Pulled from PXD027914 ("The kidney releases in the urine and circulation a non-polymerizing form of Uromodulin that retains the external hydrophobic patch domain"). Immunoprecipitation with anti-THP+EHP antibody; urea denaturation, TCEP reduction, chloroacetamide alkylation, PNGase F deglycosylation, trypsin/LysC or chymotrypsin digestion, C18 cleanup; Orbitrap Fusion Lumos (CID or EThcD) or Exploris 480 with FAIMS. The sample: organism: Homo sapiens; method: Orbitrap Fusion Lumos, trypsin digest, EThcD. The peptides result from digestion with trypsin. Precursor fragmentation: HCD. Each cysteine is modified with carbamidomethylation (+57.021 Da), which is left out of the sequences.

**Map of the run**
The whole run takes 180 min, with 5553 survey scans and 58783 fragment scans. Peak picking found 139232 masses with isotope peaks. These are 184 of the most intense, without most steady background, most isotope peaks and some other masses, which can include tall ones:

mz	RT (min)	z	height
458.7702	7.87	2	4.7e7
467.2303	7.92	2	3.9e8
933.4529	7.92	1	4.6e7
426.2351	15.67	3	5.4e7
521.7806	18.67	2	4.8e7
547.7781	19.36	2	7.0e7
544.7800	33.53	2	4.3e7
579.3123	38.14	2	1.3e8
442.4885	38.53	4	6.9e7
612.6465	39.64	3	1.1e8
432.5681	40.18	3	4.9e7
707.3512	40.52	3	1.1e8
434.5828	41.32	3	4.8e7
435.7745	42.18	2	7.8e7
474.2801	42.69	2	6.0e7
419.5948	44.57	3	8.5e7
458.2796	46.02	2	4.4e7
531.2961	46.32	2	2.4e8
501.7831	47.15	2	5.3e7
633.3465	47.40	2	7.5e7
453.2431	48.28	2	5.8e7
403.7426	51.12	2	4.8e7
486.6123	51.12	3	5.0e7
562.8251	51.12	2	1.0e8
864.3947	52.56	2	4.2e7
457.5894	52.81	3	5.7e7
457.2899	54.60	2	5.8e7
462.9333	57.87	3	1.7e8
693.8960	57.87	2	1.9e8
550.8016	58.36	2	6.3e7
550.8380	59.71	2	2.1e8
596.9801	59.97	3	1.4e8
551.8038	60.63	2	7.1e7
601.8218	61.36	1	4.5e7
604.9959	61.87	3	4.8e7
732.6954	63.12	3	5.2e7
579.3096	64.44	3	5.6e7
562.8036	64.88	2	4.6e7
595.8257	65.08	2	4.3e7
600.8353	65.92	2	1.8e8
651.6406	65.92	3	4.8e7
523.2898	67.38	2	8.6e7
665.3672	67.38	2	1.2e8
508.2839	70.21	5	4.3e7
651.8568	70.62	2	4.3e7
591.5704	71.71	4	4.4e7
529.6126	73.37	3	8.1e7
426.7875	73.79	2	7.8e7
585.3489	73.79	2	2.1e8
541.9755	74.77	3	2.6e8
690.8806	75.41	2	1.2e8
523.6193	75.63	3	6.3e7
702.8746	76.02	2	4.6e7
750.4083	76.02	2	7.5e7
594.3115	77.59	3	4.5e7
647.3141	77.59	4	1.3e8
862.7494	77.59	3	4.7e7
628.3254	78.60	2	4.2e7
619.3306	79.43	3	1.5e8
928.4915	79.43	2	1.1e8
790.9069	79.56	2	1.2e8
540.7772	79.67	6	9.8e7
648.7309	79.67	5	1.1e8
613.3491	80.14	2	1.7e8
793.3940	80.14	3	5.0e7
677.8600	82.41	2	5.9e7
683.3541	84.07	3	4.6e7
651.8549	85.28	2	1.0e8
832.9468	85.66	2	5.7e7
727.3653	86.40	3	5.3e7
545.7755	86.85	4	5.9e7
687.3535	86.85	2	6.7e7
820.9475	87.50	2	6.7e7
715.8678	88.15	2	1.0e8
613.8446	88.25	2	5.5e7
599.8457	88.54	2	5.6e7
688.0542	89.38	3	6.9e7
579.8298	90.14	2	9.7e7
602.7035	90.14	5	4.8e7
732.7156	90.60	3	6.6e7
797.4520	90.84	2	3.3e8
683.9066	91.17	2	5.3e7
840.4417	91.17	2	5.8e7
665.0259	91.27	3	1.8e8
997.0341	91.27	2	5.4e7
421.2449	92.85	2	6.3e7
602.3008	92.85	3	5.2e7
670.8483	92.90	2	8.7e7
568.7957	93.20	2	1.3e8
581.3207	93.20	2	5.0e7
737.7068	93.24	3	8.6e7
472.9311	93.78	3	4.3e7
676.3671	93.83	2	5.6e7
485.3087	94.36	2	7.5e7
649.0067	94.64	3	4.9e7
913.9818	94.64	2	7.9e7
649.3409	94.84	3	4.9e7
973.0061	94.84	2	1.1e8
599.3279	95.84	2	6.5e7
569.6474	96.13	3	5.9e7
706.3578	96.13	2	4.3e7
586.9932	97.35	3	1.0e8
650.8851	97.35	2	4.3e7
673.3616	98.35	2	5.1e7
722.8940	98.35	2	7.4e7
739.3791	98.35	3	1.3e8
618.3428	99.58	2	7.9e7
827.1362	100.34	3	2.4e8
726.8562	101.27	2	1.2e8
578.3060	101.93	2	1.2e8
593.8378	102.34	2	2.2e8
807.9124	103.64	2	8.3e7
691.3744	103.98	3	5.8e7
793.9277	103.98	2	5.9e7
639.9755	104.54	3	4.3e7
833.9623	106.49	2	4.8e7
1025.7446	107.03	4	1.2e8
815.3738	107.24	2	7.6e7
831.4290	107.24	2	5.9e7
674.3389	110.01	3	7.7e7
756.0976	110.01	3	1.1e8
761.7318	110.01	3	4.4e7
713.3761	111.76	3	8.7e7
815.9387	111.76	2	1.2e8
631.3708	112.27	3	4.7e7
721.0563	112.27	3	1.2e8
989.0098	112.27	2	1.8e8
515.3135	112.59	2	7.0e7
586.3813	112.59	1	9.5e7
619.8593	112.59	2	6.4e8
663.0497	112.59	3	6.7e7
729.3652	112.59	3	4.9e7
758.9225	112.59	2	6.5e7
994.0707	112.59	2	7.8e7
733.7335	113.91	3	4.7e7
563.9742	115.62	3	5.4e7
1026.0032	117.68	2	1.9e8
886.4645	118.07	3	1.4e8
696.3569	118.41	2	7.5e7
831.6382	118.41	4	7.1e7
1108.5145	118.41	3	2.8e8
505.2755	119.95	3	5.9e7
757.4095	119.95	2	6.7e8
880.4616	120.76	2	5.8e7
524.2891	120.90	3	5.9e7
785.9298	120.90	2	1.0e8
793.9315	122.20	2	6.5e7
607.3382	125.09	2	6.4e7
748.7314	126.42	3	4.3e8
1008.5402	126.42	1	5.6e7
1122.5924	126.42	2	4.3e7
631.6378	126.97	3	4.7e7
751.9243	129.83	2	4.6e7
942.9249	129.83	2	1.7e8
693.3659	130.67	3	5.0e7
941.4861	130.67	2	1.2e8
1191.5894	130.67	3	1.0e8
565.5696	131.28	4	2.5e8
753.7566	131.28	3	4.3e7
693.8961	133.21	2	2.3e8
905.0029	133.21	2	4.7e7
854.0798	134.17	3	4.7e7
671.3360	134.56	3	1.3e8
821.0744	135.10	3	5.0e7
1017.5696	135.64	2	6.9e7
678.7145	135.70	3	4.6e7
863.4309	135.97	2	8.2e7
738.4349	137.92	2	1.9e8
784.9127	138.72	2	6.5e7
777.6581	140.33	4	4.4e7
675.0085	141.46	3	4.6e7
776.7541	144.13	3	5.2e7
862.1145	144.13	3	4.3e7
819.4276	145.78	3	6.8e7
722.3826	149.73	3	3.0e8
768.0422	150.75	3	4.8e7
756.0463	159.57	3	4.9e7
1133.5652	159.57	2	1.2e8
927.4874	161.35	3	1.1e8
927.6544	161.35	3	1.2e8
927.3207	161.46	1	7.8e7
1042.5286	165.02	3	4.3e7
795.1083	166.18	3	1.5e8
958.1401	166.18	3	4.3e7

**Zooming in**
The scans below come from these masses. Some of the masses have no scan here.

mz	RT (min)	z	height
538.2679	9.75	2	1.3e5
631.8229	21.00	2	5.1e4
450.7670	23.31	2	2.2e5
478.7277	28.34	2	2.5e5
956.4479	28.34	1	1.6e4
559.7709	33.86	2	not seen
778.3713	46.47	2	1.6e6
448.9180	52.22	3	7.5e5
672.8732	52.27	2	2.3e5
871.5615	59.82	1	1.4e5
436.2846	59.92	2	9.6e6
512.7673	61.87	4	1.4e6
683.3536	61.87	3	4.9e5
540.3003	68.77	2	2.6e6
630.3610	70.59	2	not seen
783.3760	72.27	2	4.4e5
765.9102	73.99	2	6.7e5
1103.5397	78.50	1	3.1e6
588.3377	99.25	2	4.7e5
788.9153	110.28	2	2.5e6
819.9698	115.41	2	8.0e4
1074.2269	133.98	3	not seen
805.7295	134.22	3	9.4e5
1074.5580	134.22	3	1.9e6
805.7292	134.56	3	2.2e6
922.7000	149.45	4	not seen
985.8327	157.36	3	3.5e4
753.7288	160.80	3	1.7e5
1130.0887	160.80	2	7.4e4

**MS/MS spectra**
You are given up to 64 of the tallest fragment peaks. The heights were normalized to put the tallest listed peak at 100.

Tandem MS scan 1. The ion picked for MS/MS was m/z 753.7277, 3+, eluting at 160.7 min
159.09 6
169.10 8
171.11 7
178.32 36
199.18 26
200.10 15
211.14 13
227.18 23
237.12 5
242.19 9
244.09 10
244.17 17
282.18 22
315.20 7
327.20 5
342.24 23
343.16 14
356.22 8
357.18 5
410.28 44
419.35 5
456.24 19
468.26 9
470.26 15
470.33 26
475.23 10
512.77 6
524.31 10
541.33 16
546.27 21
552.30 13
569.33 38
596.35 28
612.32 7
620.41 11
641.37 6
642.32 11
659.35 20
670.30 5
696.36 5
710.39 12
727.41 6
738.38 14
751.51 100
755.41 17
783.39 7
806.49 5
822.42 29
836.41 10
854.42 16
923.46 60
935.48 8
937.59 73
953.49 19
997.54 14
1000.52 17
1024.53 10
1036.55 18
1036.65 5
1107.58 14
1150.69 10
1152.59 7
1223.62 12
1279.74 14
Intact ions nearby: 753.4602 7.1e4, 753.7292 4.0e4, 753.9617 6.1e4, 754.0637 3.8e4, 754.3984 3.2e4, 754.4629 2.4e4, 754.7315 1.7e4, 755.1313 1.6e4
Annotation:
  923.46 y8
  822.42 y7
  546.27 y5
  659.35 y6
  953.49 b10
  1036.55 y9
  244.17 y2
  854.42 b9
  1107.58 y10
  1223.62 b13
  642.32 y6-NH3
  475.23 y4
  1024.53 b11
  836.41 b9-H2O
  935.48 b10-H2O
  171.11 b2
  783.39 b8
  315.20 y3
  1152.59 b12
  670.30 b7
Match: LGSPEGELAVAQAITYLACAPK
How sure: 90%
Also possible: LGSPEGELAVAQAITYIACAPK, probability 10%

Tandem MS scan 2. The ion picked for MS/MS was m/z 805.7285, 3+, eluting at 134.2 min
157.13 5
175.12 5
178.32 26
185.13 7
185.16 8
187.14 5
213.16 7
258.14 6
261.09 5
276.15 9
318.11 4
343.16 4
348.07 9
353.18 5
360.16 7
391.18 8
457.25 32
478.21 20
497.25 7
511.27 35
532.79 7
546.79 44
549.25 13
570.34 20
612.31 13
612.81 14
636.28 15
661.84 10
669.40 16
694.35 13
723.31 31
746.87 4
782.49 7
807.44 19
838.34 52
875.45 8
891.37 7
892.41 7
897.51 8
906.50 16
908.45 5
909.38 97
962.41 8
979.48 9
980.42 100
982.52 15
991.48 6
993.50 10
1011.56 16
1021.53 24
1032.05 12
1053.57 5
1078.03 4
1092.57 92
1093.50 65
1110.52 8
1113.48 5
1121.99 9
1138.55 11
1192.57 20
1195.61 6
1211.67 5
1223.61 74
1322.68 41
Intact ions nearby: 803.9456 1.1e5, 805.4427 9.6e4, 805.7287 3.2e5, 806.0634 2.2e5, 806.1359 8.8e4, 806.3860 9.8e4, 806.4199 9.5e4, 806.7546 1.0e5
Annotation:
  980.42 y10
  909.38 y9
  1092.57 b11
  1223.61 b12
  1093.50 y11
  838.34 y8
  546.79 b11(2+)
  1322.68 b13
  511.27 b10(2+)
  723.31 y7
  1021.53 b10
  1192.57 y12
  478.21 y4
  807.44 b8
  906.50 b9
  636.28 y6
  612.81 b12(2+) iso1
  612.31 b12(2+)
  694.35 b7
  549.25 y5
  661.84 b13(2+)
  276.15 y2
  185.16 internal LV-CO
  962.41 y10-H2O
  391.18 y3
  185.13 b2
  213.16 internal LV
  891.37 y9-H2O
  1195.61 a12
  258.14 y2-H2O
  157.13 a2
  318.11 internal DAM
Match: LASHGLDLVDAMVIAADSSASDEK
How sure: 99%
Also possible: nothing close
Further peaks fit a co-eluting peptide: LCANVPSQHAIQTALGGYQSINDLVLPQGR [z=4] - y1 175.12, y4 457.25, y5 570.34, y6 669.40, y7 782.49, y8 897.51, y9 1011.56, y11 1211.67

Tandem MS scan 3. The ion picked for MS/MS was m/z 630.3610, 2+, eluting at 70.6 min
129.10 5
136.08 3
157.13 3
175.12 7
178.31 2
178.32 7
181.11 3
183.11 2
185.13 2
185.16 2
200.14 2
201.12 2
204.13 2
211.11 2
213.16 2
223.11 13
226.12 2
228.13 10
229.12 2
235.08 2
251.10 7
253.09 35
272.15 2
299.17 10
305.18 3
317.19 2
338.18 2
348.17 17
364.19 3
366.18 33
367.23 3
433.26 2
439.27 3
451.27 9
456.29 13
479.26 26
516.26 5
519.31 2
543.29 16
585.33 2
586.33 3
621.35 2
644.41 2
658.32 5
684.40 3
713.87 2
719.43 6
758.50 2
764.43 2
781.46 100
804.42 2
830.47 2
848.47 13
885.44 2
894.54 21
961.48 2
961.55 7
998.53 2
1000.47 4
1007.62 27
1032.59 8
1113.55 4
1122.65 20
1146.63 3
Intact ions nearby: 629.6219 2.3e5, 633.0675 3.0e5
Annotation:
  781.46 y7
  253.09 b2
  366.18 b3
  1007.62 y9
  479.26 b4
  894.54 y8
  1122.65 y10
  348.17 b3-H2O
  456.29 y4
  451.27 a4
  175.12 y1
  684.40 y6
  439.27 y4-NH3
  157.13 internal AL-CO
  764.43 y7-NH3
  621.35 parent-H2O(2+)
  185.13 internal AL
  235.08 b2-H2O
  201.12 internal DL-CO
  229.12 internal DL
  338.18 a3
  804.42 b7
  585.33 y5
Match: HDLLPVEPALR
How sure: 99%
Also possible: nothing close

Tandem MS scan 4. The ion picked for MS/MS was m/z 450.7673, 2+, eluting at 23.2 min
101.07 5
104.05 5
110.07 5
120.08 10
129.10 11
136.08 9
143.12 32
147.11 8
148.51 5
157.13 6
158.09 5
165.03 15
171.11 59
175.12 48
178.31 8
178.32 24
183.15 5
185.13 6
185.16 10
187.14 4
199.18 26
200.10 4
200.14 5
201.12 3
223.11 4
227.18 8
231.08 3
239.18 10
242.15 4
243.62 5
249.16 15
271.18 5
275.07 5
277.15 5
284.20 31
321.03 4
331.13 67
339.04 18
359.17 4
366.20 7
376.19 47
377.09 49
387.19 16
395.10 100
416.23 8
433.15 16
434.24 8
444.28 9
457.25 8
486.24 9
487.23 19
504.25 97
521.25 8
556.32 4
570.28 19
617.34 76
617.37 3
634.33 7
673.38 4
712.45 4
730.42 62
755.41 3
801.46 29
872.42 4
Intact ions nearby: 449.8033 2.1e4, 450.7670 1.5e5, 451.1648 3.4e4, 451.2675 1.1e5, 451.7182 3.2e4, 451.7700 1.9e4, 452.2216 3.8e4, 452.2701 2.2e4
Annotation:
  504.25 y5
  617.34 y6
  730.42 y7
  171.11 b2
  175.12 y1
  376.19 y4
  143.12 a2
  284.20 b3
  801.46 y8
  199.18 internal LI-CO
  487.23 y5-NH3
  486.24 y5-H2O
  227.18 internal LI
  157.13 internal AL-CO
  185.13 internal AL
  158.09 y1-NH3
  101.07 immonium Q
  243.62 y5-H2O(2+)
  242.15 internal IQ
  359.17 y4-NH3
Match: VALIQGGSR
How sure: 99%
Also possible: nothing close

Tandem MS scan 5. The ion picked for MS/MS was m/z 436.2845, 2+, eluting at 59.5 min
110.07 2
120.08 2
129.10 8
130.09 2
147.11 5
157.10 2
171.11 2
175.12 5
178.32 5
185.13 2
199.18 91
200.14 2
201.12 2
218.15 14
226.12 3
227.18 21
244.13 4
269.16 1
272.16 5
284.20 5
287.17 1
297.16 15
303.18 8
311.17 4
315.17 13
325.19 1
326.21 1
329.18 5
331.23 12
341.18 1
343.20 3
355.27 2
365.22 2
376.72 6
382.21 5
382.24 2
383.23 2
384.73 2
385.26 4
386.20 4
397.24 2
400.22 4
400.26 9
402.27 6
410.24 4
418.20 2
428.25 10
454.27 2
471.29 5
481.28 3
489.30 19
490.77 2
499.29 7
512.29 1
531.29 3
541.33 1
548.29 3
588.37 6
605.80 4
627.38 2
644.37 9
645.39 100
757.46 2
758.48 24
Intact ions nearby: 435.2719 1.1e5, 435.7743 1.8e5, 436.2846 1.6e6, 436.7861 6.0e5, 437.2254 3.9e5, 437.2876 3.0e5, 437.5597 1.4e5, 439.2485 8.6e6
Annotation:
  645.39 y7
  199.18 a2
  758.48 y8
  227.18 b2
  489.30 y5
  218.15 y2
  315.17 internal GVSA
  331.23 y3
  129.10 y1-H2O
  588.37 y6
  402.27 y4
  471.29 y5-H2O
  272.16 internal SAL
  147.11 y1
  284.20 b3
  244.13 internal GVS
  226.12 internal GVS-H2O
  343.20 internal SALA
  200.14 y2-H2O
  157.10 internal GV
  627.38 y7-H2O
  201.12 y2-NH3
  130.09 y1-NH3
  171.11 internal LG
  185.13 internal AL
  541.33 b6
Match: LLGVSALAK
How sure: 99%
Also possible: nothing close

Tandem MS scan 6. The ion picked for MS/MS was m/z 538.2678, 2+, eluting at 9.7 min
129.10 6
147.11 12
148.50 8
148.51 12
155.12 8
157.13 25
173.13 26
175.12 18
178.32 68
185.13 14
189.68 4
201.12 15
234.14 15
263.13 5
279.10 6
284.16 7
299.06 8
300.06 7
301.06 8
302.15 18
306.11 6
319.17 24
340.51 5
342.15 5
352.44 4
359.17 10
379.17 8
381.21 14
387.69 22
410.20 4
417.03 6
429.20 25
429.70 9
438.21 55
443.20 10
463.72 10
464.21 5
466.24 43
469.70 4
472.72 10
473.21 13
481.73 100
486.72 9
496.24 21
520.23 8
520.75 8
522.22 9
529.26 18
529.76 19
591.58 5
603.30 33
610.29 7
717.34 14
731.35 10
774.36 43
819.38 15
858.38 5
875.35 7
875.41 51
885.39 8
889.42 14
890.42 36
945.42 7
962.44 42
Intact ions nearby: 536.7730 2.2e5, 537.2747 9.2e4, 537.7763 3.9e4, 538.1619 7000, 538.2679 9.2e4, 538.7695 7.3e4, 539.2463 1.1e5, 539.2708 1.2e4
Annotation:
  481.73 y9(2+)
  438.21 y8(2+)
  875.41 y8
  774.36 y7
  466.24 y4
  962.44 y9
  603.30 y5
  173.13 a2
  429.20 y8-H2O(2+)
  319.17 y3
  387.69 y7(2+)
  529.76 parent-NH3(2+)
  529.26 parent-H2O(2+)
  302.15 y5(2+)
  175.12 y1
  201.12 b2
  717.34 y6
  473.21 y9-NH3(2+)
  472.72 y9-H2O(2+)
  359.17 y6(2+)
  429.70 y8-NH3(2+)
  379.17 y7-NH3(2+)
  284.16 b3-H2O
  610.29 b6
  945.42 y9-NH3
  858.38 y8-NH3
Match: LSTGNHFGSR
How sure: 99%
Also possible: nothing close

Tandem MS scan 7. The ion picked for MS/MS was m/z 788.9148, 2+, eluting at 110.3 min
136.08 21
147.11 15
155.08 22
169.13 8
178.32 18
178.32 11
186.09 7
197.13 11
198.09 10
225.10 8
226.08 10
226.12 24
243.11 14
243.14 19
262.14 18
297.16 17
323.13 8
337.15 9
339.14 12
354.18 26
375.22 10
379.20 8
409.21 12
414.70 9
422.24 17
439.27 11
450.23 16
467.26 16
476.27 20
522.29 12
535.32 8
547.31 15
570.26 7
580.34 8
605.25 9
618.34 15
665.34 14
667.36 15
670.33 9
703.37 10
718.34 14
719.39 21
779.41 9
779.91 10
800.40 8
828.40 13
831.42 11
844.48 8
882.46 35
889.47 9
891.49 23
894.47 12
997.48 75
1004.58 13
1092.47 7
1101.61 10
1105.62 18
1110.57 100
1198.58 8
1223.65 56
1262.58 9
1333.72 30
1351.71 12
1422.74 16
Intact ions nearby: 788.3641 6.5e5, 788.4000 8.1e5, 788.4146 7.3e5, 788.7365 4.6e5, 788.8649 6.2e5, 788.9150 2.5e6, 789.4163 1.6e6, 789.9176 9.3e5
Annotation:
  1110.57 y10
  997.48 y9
  1223.65 y11
  882.46 y8
  354.18 b4
  226.12 b3
  155.08 b2
  719.39 y7
  136.08 immonium Y
  476.27 y4
  262.14 y2
  297.16 internal PAQ
  450.23 b5-NH3
  467.26 b5
  1422.74 y13
  147.11 y1
  667.36 y12-H2O(2+)
  618.34 y6
  547.31 y5
  1351.71 y12
  439.27 a5
  779.91 parent-H2O(2+)
  375.22 y3
  337.15 b4-NH3
  580.34 b6
Match: GPAQLLDYTAATLDK
How sure: 99%
Also possible: nothing close

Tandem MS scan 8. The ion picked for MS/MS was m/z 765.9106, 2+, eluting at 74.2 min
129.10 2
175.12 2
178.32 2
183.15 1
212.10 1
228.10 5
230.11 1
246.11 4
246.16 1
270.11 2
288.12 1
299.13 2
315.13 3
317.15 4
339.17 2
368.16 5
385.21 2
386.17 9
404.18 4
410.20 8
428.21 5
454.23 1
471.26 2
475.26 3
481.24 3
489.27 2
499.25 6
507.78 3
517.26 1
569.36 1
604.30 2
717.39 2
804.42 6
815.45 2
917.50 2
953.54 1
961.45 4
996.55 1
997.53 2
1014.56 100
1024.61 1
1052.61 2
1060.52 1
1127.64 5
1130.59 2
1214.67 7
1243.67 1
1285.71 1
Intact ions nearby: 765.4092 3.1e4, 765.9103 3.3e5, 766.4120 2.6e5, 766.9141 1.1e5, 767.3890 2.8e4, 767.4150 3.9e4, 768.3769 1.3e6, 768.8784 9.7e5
Annotation:
  1014.56 y9
  386.17 b5-H2O
  1214.67 y11
  804.42 y7
  499.25 b6-H2O
  1127.64 y10
  228.10 b3-H2O
  404.18 b5
  246.11 b3
  317.15 b4
  507.78 y9(2+)
  475.26 y4
  917.50 y8
  604.30 y5
  717.39 y6
  997.53 y9-NH3
  489.27 a6
  299.13 b4-H2O
  175.12 y1
  230.11 internal QT
  996.55 y9-H2O
  1285.71 y12
  212.10 internal QT-H2O
  517.26 b6
Match: SSAASIPLSIEAQTR
How sure: 99%
Also possible: nothing close

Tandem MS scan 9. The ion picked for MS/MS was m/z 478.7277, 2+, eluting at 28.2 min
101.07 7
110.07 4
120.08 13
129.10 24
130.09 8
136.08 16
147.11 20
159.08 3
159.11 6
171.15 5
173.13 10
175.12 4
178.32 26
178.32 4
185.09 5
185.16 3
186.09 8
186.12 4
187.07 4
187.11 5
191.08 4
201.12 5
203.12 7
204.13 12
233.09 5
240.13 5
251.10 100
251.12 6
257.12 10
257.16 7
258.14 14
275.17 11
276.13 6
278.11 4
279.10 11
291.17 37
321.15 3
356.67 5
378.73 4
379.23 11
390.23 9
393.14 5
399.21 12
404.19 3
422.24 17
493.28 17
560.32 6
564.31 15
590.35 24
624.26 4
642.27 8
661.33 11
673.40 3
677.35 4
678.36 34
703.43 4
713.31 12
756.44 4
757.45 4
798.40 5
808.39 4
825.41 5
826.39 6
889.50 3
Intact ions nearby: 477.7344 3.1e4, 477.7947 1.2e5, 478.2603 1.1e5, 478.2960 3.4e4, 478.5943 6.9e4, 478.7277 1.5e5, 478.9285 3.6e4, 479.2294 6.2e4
Annotation:
  251.10 a2
  678.36 y6
  129.10 y1-H2O
  147.11 y1
  422.24 y3
  493.28 y4
  136.08 immonium Y
  564.31 y5
  258.14 y2-NH3
  120.08 immonium F
  279.10 b2
  661.33 y6-NH3
  275.17 y2
  257.12 internal NAA
  130.09 y1-NH3
  186.09 internal NA
  257.16 y2-H2O
  101.07 immonium Q
  276.13 internal FQ
  393.14 b3
  278.11 internal YN
  404.19 internal NAAF
Match: DYNAAFQK
How sure: 99%
Also possible: nothing close
Further peaks fit a co-eluting peptide: QTGEKDALISVSGK [z=3] - y2 204.13, y3 291.17, y4 390.23, y6 590.35, y7 703.43, y9 889.50

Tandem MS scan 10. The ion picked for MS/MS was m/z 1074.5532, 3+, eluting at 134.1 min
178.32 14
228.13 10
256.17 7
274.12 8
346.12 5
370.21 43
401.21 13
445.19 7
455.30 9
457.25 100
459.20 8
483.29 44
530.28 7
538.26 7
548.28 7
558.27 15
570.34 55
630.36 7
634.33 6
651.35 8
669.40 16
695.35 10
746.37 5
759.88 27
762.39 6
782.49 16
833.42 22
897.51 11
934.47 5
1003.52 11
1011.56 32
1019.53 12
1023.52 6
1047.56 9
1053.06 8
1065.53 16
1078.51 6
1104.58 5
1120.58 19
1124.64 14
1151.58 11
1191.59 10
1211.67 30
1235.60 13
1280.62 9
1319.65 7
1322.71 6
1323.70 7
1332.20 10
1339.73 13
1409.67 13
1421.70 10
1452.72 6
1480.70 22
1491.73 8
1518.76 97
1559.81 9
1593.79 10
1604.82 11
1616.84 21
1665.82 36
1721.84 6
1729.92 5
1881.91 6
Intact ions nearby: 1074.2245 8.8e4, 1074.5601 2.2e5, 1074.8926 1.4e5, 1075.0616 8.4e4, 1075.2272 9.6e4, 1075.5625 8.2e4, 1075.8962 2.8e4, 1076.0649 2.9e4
Annotation:
  457.25 y4
  570.34 y5
  1011.56 y9
  1211.67 y11
  1616.84 y15
  782.49 y7
  669.40 y6
  558.27 b5
  1124.64 y10
  1339.73 y12
  1604.82 b15
  897.51 y8
  1191.59 b11
  1332.20 y25(2+)
  228.13 internal IN
  1559.81 y14
  1491.73 b14
  459.20 b4
  274.12 b2
  445.19 internal CANV
  1319.65 b12
  530.28 a5
  1322.71 y12-NH3
  634.33 internal PSQHAI
  1078.51 b10
  1881.91 b18
  746.37 b14(2+)
  1729.92 y16
  346.12 internal CAN
Match: LCANVPSQHAIQTALGGYQSINDLVLPQGR isolated at M+1
How sure: 99%
Also possible: nothing close

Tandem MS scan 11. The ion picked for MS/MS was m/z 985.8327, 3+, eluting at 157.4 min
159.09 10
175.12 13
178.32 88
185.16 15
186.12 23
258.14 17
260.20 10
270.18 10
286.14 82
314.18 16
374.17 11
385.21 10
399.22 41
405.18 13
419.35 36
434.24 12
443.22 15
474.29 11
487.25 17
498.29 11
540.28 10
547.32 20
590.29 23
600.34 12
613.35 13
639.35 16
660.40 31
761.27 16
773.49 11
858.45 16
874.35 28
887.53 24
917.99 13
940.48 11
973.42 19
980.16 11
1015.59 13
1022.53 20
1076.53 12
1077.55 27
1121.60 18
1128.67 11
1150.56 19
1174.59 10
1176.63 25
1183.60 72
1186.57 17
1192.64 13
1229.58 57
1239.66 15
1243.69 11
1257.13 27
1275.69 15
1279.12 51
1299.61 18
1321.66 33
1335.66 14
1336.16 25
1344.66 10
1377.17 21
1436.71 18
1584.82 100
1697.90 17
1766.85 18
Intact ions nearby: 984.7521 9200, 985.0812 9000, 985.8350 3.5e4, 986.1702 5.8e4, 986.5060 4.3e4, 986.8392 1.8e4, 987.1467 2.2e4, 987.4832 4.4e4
Annotation:
  1183.60 y20(2+)
  1257.13 y21(2+)
  186.12 b2
  590.29 b5
  1377.17 y23-NH3(2+)
  1022.53 y8
  1436.71 y12
  1766.85 y15
  1121.60 y9
  487.25 internal PFEL
  314.18 b3
  443.22 b4
  1192.64 y10
  405.18 internal QEF
  1076.53 b9
  600.34 internal PFELI
  980.16 parent-NH3(3+)
  374.17 internal EFP
  474.29 y4
  940.48 y16(2+)
  260.20 y2
  1174.59 y20-H2O(2+)
Match: GKQEFPFELISDKDEAVCQLFDVIK
How sure: 99%
Also possible: nothing close
Further peaks fit a co-eluting peptide: DGILVSASCSMHLPEDDLQNILLTSAR [z=3] - y1 175.12, b3 286.14, b4 399.22, y4 434.24, b5 498.29, y5 547.32, y6 660.40, y7 773.49, y8 887.53, y9 1015.59, y10 1128.67, y11 1243.69, y14 1584.82, y15 1697.90

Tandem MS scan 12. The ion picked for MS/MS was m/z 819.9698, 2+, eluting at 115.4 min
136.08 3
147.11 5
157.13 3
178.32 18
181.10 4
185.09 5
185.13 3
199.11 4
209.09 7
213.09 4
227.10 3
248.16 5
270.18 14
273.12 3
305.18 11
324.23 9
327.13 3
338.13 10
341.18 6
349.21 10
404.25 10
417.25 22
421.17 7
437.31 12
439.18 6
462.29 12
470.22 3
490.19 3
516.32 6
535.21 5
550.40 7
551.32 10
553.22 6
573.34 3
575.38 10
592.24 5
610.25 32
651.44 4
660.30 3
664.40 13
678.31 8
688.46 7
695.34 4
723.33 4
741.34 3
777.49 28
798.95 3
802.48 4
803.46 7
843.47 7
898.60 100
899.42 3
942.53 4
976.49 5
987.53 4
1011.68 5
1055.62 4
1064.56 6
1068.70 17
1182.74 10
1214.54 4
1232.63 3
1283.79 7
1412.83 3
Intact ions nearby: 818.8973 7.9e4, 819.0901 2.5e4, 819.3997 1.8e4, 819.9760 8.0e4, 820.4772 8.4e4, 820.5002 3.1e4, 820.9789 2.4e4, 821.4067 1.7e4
Annotation:
  898.60 y8
  610.25 b6-H2O
  1068.70 y10
  462.29 y4
  437.31 internal IPII
  338.13 b3-H2O
  1182.74 y11
  575.38 y5
  349.21 y3
  324.23 internal IPI
  209.09 b2-H2O
  550.40 internal PIIII
  688.46 y6
  1283.79 y12
  553.22 b5-H2O
  439.18 b4-H2O
  1064.56 b10
  1011.68 y9
  147.11 y1
  248.16 y2
  723.33 b7-H2O
  651.44 internal PIIIIT
  199.11 a2
  741.34 b7
  273.12 internal TNG
  227.10 b2
  1412.83 y13
Match: EPETNGIPIIIITTK
How sure: 99%
Also possible: nothing close

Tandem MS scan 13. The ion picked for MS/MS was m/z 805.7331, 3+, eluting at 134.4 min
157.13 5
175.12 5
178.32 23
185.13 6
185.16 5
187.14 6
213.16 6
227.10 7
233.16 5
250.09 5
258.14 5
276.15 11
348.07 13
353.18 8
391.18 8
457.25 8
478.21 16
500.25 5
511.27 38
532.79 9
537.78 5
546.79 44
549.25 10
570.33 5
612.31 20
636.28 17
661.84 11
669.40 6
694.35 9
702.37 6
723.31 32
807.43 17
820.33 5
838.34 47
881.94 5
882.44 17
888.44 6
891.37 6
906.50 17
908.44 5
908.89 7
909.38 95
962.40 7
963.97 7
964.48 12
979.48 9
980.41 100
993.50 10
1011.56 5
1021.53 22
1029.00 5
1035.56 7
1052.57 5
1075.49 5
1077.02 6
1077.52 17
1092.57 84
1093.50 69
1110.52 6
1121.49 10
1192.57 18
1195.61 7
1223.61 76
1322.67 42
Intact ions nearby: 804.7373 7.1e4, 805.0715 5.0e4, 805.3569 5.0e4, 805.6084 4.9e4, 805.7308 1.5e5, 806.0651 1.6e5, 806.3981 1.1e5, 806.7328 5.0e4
Same precursor as scan 2 and at about the same time. Shared peaks include that scan's y5, y6, y7, y8, y9, y10, y11 and y12.
Annotation:
  980.41 y10
  909.38 y9
  1092.57 b11
  1223.61 b12
  1093.50 y11
  838.34 y8
  546.79 b11(2+)
  1322.67 b13
  511.27 b10(2+)
  723.31 y7
  1021.53 b10
  612.31 b12(2+)
  1192.57 y12
  807.43 b8
  906.50 b9
  636.28 y6
  478.21 y4
  661.84 b13(2+)
  276.15 y2
  549.25 y5
  694.35 b7
  391.18 y3
  962.40 y10-H2O
  1195.61 a12
  185.13 b2
  891.37 y9-H2O
  213.16 internal LV
  258.14 y2-H2O
  185.16 internal LV-CO
  1075.49 y11-H2O
  820.33 y8-H2O
  537.78 b11-H2O(2+)
  157.13 a2
Match: LASHGLDLVDAMVIAADSSASDEK
How sure: 99%
Also possible: nothing close
Further peaks fit a co-eluting peptide: LCANVPSQHAIQTALGGYQSINDLVLPQGR [z=4] - y1 175.12, y4 457.25, y5 570.33, y6 669.40, y9 1011.56

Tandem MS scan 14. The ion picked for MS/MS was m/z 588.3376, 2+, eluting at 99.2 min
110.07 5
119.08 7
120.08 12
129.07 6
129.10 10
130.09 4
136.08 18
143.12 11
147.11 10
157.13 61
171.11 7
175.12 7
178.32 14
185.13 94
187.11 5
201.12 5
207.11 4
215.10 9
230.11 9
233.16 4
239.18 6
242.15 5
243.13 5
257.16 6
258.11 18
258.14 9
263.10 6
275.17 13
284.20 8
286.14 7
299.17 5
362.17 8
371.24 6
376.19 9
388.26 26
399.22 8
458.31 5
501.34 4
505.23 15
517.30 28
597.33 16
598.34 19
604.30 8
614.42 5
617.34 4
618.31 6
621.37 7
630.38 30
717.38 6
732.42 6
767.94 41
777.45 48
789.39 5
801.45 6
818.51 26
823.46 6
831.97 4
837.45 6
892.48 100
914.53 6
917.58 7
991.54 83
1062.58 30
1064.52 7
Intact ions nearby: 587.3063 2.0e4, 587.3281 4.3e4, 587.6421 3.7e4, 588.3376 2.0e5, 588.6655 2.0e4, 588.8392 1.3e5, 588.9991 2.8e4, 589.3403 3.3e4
Annotation:
  892.48 y7
  185.13 b2
  991.54 y8
  157.13 a2
  777.45 y6
  1062.58 y9
  630.38 y5
  517.30 y4
  388.26 y3
  505.23 internal DFIE
  275.17 y2
  120.08 immonium F
  143.12 internal AV-CO
  129.10 y1-H2O
  147.11 y1
  258.14 y2-NH3
  215.10 internal VD
  376.19 internal DFI
  284.20 b3
  362.17 internal VDF
  399.22 b4
  171.11 internal AV
  286.14 internal AVD
  263.10 internal DF
  257.16 y2-H2O
  242.15 internal LQ
  187.11 internal VD-CO
  243.13 internal IE
  130.09 y1-NH3
Match: LAVDFIELQK
How sure: 99%
Also possible: nothing close

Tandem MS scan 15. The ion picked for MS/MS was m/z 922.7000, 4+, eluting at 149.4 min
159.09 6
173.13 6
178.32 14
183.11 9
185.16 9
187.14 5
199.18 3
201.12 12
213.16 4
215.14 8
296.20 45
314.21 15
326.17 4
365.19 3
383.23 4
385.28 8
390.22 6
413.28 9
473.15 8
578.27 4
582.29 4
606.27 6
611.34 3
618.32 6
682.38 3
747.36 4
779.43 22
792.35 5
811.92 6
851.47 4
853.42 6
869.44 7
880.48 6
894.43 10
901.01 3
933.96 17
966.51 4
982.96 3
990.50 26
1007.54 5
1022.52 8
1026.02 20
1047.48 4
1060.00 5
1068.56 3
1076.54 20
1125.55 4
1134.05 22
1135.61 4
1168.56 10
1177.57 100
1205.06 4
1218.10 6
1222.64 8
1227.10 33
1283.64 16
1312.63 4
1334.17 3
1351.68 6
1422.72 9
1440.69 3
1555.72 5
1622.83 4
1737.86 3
Annotation:
  853.42 b8
  187.14 y3(2+)
  1555.72 y14
  582.29 b11-H2O(2+)
  966.51 b9
  1047.48 y18(2+)
  1312.63 y11
  1068.56 y9
  365.19 b4
  1440.69 y13
  982.96 y17(2+)
Match: GHGIPVYELNTVSNLEFYVDGADESDEHLNLIK
How sure: 90%
Also possible: nothing close
Further peaks fit a co-eluting peptide: VTLVSDTALEDSLAESLKFEGEAVSR [z=3] - b2 201.12, b3 314.21, b4 413.28, y6 618.32, y7 747.36, y8 894.43, y9 1022.52, y10 1135.61, y11 1222.64, y12 1351.68, y13 1422.72, y15 1622.83, y16 1737.86

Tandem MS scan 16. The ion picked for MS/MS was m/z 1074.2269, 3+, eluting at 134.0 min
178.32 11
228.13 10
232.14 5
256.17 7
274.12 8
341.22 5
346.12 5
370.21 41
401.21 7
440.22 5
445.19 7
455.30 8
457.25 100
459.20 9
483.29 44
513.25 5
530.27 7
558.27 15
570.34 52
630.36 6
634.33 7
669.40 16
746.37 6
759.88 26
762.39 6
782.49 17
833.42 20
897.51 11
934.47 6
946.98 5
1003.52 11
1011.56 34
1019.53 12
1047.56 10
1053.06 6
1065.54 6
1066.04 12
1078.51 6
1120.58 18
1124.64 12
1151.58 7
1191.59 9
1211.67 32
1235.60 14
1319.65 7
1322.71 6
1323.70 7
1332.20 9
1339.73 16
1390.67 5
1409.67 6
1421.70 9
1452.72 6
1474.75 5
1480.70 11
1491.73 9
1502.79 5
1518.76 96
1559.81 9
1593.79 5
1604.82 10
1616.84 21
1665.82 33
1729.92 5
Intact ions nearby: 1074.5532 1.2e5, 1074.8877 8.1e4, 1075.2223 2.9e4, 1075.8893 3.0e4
Annotation:
  457.25 y4
  570.34 y5
  1011.56 y9
  1211.67 y11
  1616.84 y15
  782.49 y7
  669.40 y6
  1339.73 y12
  558.27 b5
  1124.64 y10
  897.51 y8
  1604.82 b15
  228.13 internal IN
  1491.73 b14
  1332.20 y25(2+)
  1191.59 b11
  459.20 b4
  1559.81 y14
  274.12 b2
  445.19 internal CANV
  530.27 a5
  1319.65 b12
  634.33 internal PSQHAI
  1078.51 b10
  1322.71 y12-NH3
  746.37 b14(2+)
  1729.92 y16
  346.12 internal CAN
  232.14 y2
  1502.79 y13
  440.22 y4-NH3
Match: LCANVPSQHAIQTALGGYQSINDLVLPQGR
How sure: 99%
Also possible: nothing close

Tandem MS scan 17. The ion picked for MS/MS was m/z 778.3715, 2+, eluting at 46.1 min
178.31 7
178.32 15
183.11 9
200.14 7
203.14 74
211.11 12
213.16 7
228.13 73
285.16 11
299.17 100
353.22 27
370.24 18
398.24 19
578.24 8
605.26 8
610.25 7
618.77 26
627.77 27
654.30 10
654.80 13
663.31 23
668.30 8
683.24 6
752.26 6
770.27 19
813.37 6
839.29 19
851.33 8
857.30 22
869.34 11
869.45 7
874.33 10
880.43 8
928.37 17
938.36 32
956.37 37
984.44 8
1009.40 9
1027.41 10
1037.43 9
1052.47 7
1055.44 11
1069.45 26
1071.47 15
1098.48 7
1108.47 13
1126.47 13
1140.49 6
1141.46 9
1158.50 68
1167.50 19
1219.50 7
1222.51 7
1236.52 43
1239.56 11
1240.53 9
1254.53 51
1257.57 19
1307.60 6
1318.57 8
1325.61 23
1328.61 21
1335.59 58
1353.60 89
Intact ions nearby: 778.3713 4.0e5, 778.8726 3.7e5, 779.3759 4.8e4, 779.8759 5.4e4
Annotation:
  299.17 b3
  1353.60 b14
  203.14 y2
  228.13 b2
  1158.50 y12
  1335.59 b14-H2O
  1254.53 b13
  1236.52 b13-H2O
  627.77 b13(2+)
  618.77 b13-H2O(2+)
  1325.61 a14
  1328.61 y14
  1257.57 y13
  398.24 b4
  1167.50 b12
  370.24 a4
  1071.47 y11
  211.11 b2-NH3
  285.16 internal NAV
  1239.56 y13-H2O
  1240.53 y13-NH3
  880.43 b9
  984.44 y10
  668.30 b14-H2O(2+)
  213.16 internal VL
  200.14 a2
  1052.47 b11
  1140.49 y12-H2O
  813.37 y8
Match: LNAVSSGNHGDDSVLA
How sure: 99%
Also possible: nothing close

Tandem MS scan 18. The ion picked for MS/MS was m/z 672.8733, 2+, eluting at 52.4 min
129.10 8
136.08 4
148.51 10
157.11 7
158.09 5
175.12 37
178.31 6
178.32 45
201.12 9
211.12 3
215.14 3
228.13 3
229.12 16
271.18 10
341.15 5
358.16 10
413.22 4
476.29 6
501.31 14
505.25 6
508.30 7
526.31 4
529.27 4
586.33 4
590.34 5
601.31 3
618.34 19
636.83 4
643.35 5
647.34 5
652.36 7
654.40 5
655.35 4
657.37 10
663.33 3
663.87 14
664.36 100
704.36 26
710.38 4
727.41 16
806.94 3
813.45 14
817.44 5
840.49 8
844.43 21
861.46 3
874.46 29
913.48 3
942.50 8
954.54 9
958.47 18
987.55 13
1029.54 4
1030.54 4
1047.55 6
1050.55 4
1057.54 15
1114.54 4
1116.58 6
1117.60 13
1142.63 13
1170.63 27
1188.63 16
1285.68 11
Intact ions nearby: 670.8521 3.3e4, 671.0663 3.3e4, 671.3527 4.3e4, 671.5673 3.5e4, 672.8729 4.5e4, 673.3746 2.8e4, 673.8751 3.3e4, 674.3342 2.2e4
Annotation:
  664.36 parent-NH3(2+)
  175.12 y1
  1170.63 b10
  844.43 b7
  618.34 b5
  958.47 b8
  727.41 y6
  1188.63 y10
  1057.54 b9
  501.31 y4
  663.87 parent-H2O(2+)
  1142.63 a10
  1117.60 y9
  271.18 y2-NH3
  954.54 y8
  840.49 y7
  157.11 y1-H2O
  505.25 b4
  341.15 internal PEN
  590.34 a5
  158.09 y1-NH3
  529.27 b9(2+)
  136.08 immonium Y
  1030.54 a9 iso1
  710.38 y6-NH3
  1029.54 a9
  211.12 b2-NH3
  601.31 b5-NH3
  228.13 internal NL
Match: RAYNLPENVLR
How sure: 99%
Also possible: nothing close

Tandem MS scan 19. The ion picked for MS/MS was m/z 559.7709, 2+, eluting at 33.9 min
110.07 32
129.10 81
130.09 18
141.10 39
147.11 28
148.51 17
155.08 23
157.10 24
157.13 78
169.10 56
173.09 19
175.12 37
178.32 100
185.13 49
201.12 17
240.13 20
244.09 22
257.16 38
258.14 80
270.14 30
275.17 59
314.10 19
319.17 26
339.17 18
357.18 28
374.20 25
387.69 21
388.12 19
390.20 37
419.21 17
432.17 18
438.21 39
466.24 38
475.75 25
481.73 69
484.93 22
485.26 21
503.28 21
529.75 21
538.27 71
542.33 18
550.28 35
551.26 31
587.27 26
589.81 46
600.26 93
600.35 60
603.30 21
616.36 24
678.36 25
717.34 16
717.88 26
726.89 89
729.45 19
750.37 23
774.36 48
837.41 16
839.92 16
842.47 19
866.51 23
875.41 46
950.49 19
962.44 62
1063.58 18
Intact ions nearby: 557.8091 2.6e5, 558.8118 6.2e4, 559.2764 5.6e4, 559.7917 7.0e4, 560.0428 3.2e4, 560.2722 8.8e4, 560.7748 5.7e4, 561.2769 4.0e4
Against scan 6, the neutral mass is about 43.01 Da heavier. The peaks in common include that scan's y5, y6, y7, y7(2+), y8, y8(2+), y9 and y9(2+).
Annotation:
  129.10 a1
  481.73 y9(2+)
  962.44 y9
  774.36 y7
  875.41 y8
  438.21 y8(2+)
  466.24 y4
  175.12 y1
  110.07 immonium H
  551.26 parent-NH3(2+)
  319.17 y3
  157.10 b1
  387.69 y7(2+)
  603.30 y5
  717.34 y6
Match: (carb)-LSTGNHFGSR
How sure: 90%
Also possible: nothing close

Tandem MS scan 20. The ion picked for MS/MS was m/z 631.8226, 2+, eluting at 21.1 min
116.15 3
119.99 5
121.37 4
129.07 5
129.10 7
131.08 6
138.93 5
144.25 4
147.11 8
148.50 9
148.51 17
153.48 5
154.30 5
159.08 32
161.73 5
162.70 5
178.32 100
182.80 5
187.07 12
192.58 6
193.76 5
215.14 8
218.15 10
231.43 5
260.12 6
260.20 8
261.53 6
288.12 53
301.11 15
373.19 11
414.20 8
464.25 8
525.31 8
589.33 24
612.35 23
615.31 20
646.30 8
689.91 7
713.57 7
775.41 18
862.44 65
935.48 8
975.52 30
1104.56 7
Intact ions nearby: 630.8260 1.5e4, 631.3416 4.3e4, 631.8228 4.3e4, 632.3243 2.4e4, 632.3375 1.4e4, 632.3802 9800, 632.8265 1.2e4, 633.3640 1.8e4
Annotation:
  862.44 y8
  288.12 b3
  159.08 b2
  975.52 y9
  612.35 y6
  775.41 y7
  187.07 internal GE
  218.15 y2
  147.11 y1
  525.31 y5
  129.10 y1-H2O
  1104.56 y10
  131.08 a2
  260.12 a3
Match: TGELSYSAHVAK
How sure: 99%
Also possible: nothing close

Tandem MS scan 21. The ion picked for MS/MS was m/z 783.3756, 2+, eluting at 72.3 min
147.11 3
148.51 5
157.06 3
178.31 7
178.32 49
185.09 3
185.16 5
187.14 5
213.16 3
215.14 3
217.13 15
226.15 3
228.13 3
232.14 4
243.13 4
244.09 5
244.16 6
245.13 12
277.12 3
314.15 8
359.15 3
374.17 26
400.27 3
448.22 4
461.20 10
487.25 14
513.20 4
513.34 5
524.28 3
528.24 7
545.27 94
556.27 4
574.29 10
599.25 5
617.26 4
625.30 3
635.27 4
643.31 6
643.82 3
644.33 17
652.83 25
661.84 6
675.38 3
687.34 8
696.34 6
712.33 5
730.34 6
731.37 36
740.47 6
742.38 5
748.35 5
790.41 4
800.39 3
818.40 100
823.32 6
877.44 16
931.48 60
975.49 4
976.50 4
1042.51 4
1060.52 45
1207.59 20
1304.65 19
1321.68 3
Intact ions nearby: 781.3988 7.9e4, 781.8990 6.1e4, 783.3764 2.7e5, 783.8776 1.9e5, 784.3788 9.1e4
Annotation:
  818.40 y8
  545.27 y5
  931.48 y9
  1060.52 y10
  731.37 y7
  374.17 internal PFE
  652.83 y12(2+)
  1207.59 y11
  1304.65 y12
  644.33 y6
  217.13 internal PF-CO
  487.25 internal PFEL
  245.13 internal PF
  461.20 internal SPFE
  574.29 internal PFELS
  687.34 y13-H2O(2+)
  528.24 y5-NH3
  696.34 y13(2+)
  730.34 b7-H2O
  244.09 b3-H2O
  748.35 b7
  243.13 internal EL
  1042.51 y10-H2O
  232.14 y2
  617.26 b6-H2O
  635.27 b6
  448.22 y4
  157.06 b2-H2O
  215.14 internal EL-CO
  800.39 y8-H2O
  359.15 b4
  185.09 internal SP
  643.82 y12-H2O(2+)
  277.12 internal FE
Match: SSSPFELSSVPSERG
How sure: 99%
Also possible: nothing close

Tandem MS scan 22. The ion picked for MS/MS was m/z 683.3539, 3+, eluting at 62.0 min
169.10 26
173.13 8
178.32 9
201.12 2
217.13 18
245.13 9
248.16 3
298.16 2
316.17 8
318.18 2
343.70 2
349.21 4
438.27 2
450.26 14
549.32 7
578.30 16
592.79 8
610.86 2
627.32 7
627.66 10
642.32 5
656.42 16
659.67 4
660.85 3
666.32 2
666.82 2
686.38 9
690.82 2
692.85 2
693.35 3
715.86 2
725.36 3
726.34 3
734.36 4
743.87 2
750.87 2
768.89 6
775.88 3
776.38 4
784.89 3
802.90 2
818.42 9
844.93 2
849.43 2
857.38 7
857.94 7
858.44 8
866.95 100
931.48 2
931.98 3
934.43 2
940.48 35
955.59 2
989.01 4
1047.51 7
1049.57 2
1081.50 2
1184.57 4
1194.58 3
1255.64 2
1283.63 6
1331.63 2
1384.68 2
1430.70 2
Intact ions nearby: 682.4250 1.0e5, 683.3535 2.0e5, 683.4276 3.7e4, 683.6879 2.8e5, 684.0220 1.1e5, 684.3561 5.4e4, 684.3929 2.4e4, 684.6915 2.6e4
Annotation:
  866.95 y15(2+)
  940.48 y16(2+)
  169.10 b2
  217.13 internal PF-CO
  578.30 y15(3+)
  450.26 y4
  627.66 y16(3+) iso1
  818.42 y14(2+)
  245.13 internal PF
  686.38 y6
  858.44 y15-NH3(2+)
  173.13 internal VT-CO
  316.17 b3
  549.32 y5
  857.94 y15-H2O(2+)
  627.32 y16(3+)
  768.89 y13(2+)
  989.01 y17(2+)
  349.21 y3
  659.67 y17(3+)
  660.85 y11(2+)
  248.16 y2
  931.98 y16-NH3(2+)
  343.70 y6(2+)
  201.12 internal VT
  931.48 y16-H2O(2+)
  298.16 b3-H2O
  1049.57 y9
Match: APFPVTDRDSYIHVTTTK
How sure: 99%
Also possible: nothing close

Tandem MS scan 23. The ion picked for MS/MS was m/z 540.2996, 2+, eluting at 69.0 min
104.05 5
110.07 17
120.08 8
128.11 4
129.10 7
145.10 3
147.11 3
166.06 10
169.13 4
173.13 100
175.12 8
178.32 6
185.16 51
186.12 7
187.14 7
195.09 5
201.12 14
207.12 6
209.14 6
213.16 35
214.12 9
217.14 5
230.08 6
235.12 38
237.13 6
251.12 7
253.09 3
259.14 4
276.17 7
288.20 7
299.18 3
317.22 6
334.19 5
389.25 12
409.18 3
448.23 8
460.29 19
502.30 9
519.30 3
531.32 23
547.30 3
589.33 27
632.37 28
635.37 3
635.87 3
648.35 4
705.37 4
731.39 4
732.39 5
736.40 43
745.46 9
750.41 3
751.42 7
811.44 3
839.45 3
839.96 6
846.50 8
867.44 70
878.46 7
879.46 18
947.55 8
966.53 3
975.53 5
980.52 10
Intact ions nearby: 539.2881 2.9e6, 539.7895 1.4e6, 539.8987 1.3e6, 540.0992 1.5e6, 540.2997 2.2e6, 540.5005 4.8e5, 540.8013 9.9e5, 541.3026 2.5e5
Annotation:
  867.44 y8
  185.16 a2
  736.40 y7
  213.16 b2
  589.33 y6
  980.52 y9
  502.30 y5
  120.08 immonium F
  129.10 y1-H2O
  317.22 y3
  104.05 immonium M
  147.11 y1
Match: VLMFSGQGLK
How sure: 99%
Also possible: nothing close
Further peaks fit a co-eluting peptide: SLPHVNVGTIGHVDHGKTTLTAALTR [z=5] - y1 175.12, b2 201.12, y2 276.17, y3 389.25, y4 460.29, y5 531.32, y6 632.37, b6 648.35, y7 745.46, y8 846.50, y9 947.55

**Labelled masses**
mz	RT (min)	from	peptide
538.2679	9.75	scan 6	LSTGNHFGSR
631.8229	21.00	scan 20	TGELSYSAHVAK
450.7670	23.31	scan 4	VALIQGGSR
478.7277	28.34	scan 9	DYNAAFQK
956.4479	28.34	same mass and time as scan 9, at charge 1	DYNAAFQK
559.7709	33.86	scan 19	(carb)-LSTGNHFGSR
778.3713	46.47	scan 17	LNAVSSGNHGDDSVLA
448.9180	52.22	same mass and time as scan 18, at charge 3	RAYNLPENVLR
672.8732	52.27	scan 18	RAYNLPENVLR
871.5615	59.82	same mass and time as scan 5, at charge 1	LLGVSALAK
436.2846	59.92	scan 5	LLGVSALAK
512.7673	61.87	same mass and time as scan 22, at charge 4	APFPVTDRDSYIHVTTTK
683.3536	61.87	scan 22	APFPVTDRDSYIHVTTTK
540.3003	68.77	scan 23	VLMFSGQGLK
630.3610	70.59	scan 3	HDLLPVEPALR
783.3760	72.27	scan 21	SSSPFELSSVPSERG
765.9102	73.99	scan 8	SSAASIPLSIEAQTR
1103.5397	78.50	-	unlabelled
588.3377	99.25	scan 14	LAVDFIELQK
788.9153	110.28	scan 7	GPAQLLDYTAATLDK
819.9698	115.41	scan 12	EPETNGIPIIIITTK
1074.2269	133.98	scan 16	LCANVPSQHAIQTALGGYQSINDLVLPQGR
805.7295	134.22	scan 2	LASHGLDLVDAMVIAADSSASDEK
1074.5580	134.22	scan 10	LCANVPSQHAIQTALGGYQSINDLVLPQGR isolated at M+1
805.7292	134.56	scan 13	LASHGLDLVDAMVIAADSSASDEK
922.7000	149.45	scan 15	GHGIPVYELNTVSNLEFYVDGADESDEHLNLIK
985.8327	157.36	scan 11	GKQEFPFELISDKDEAVCQLFDVIK
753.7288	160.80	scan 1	LGSPEGELAVAQAITYLACAPK
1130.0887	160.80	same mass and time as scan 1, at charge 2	LGSPEGELAVAQAITYLACAPK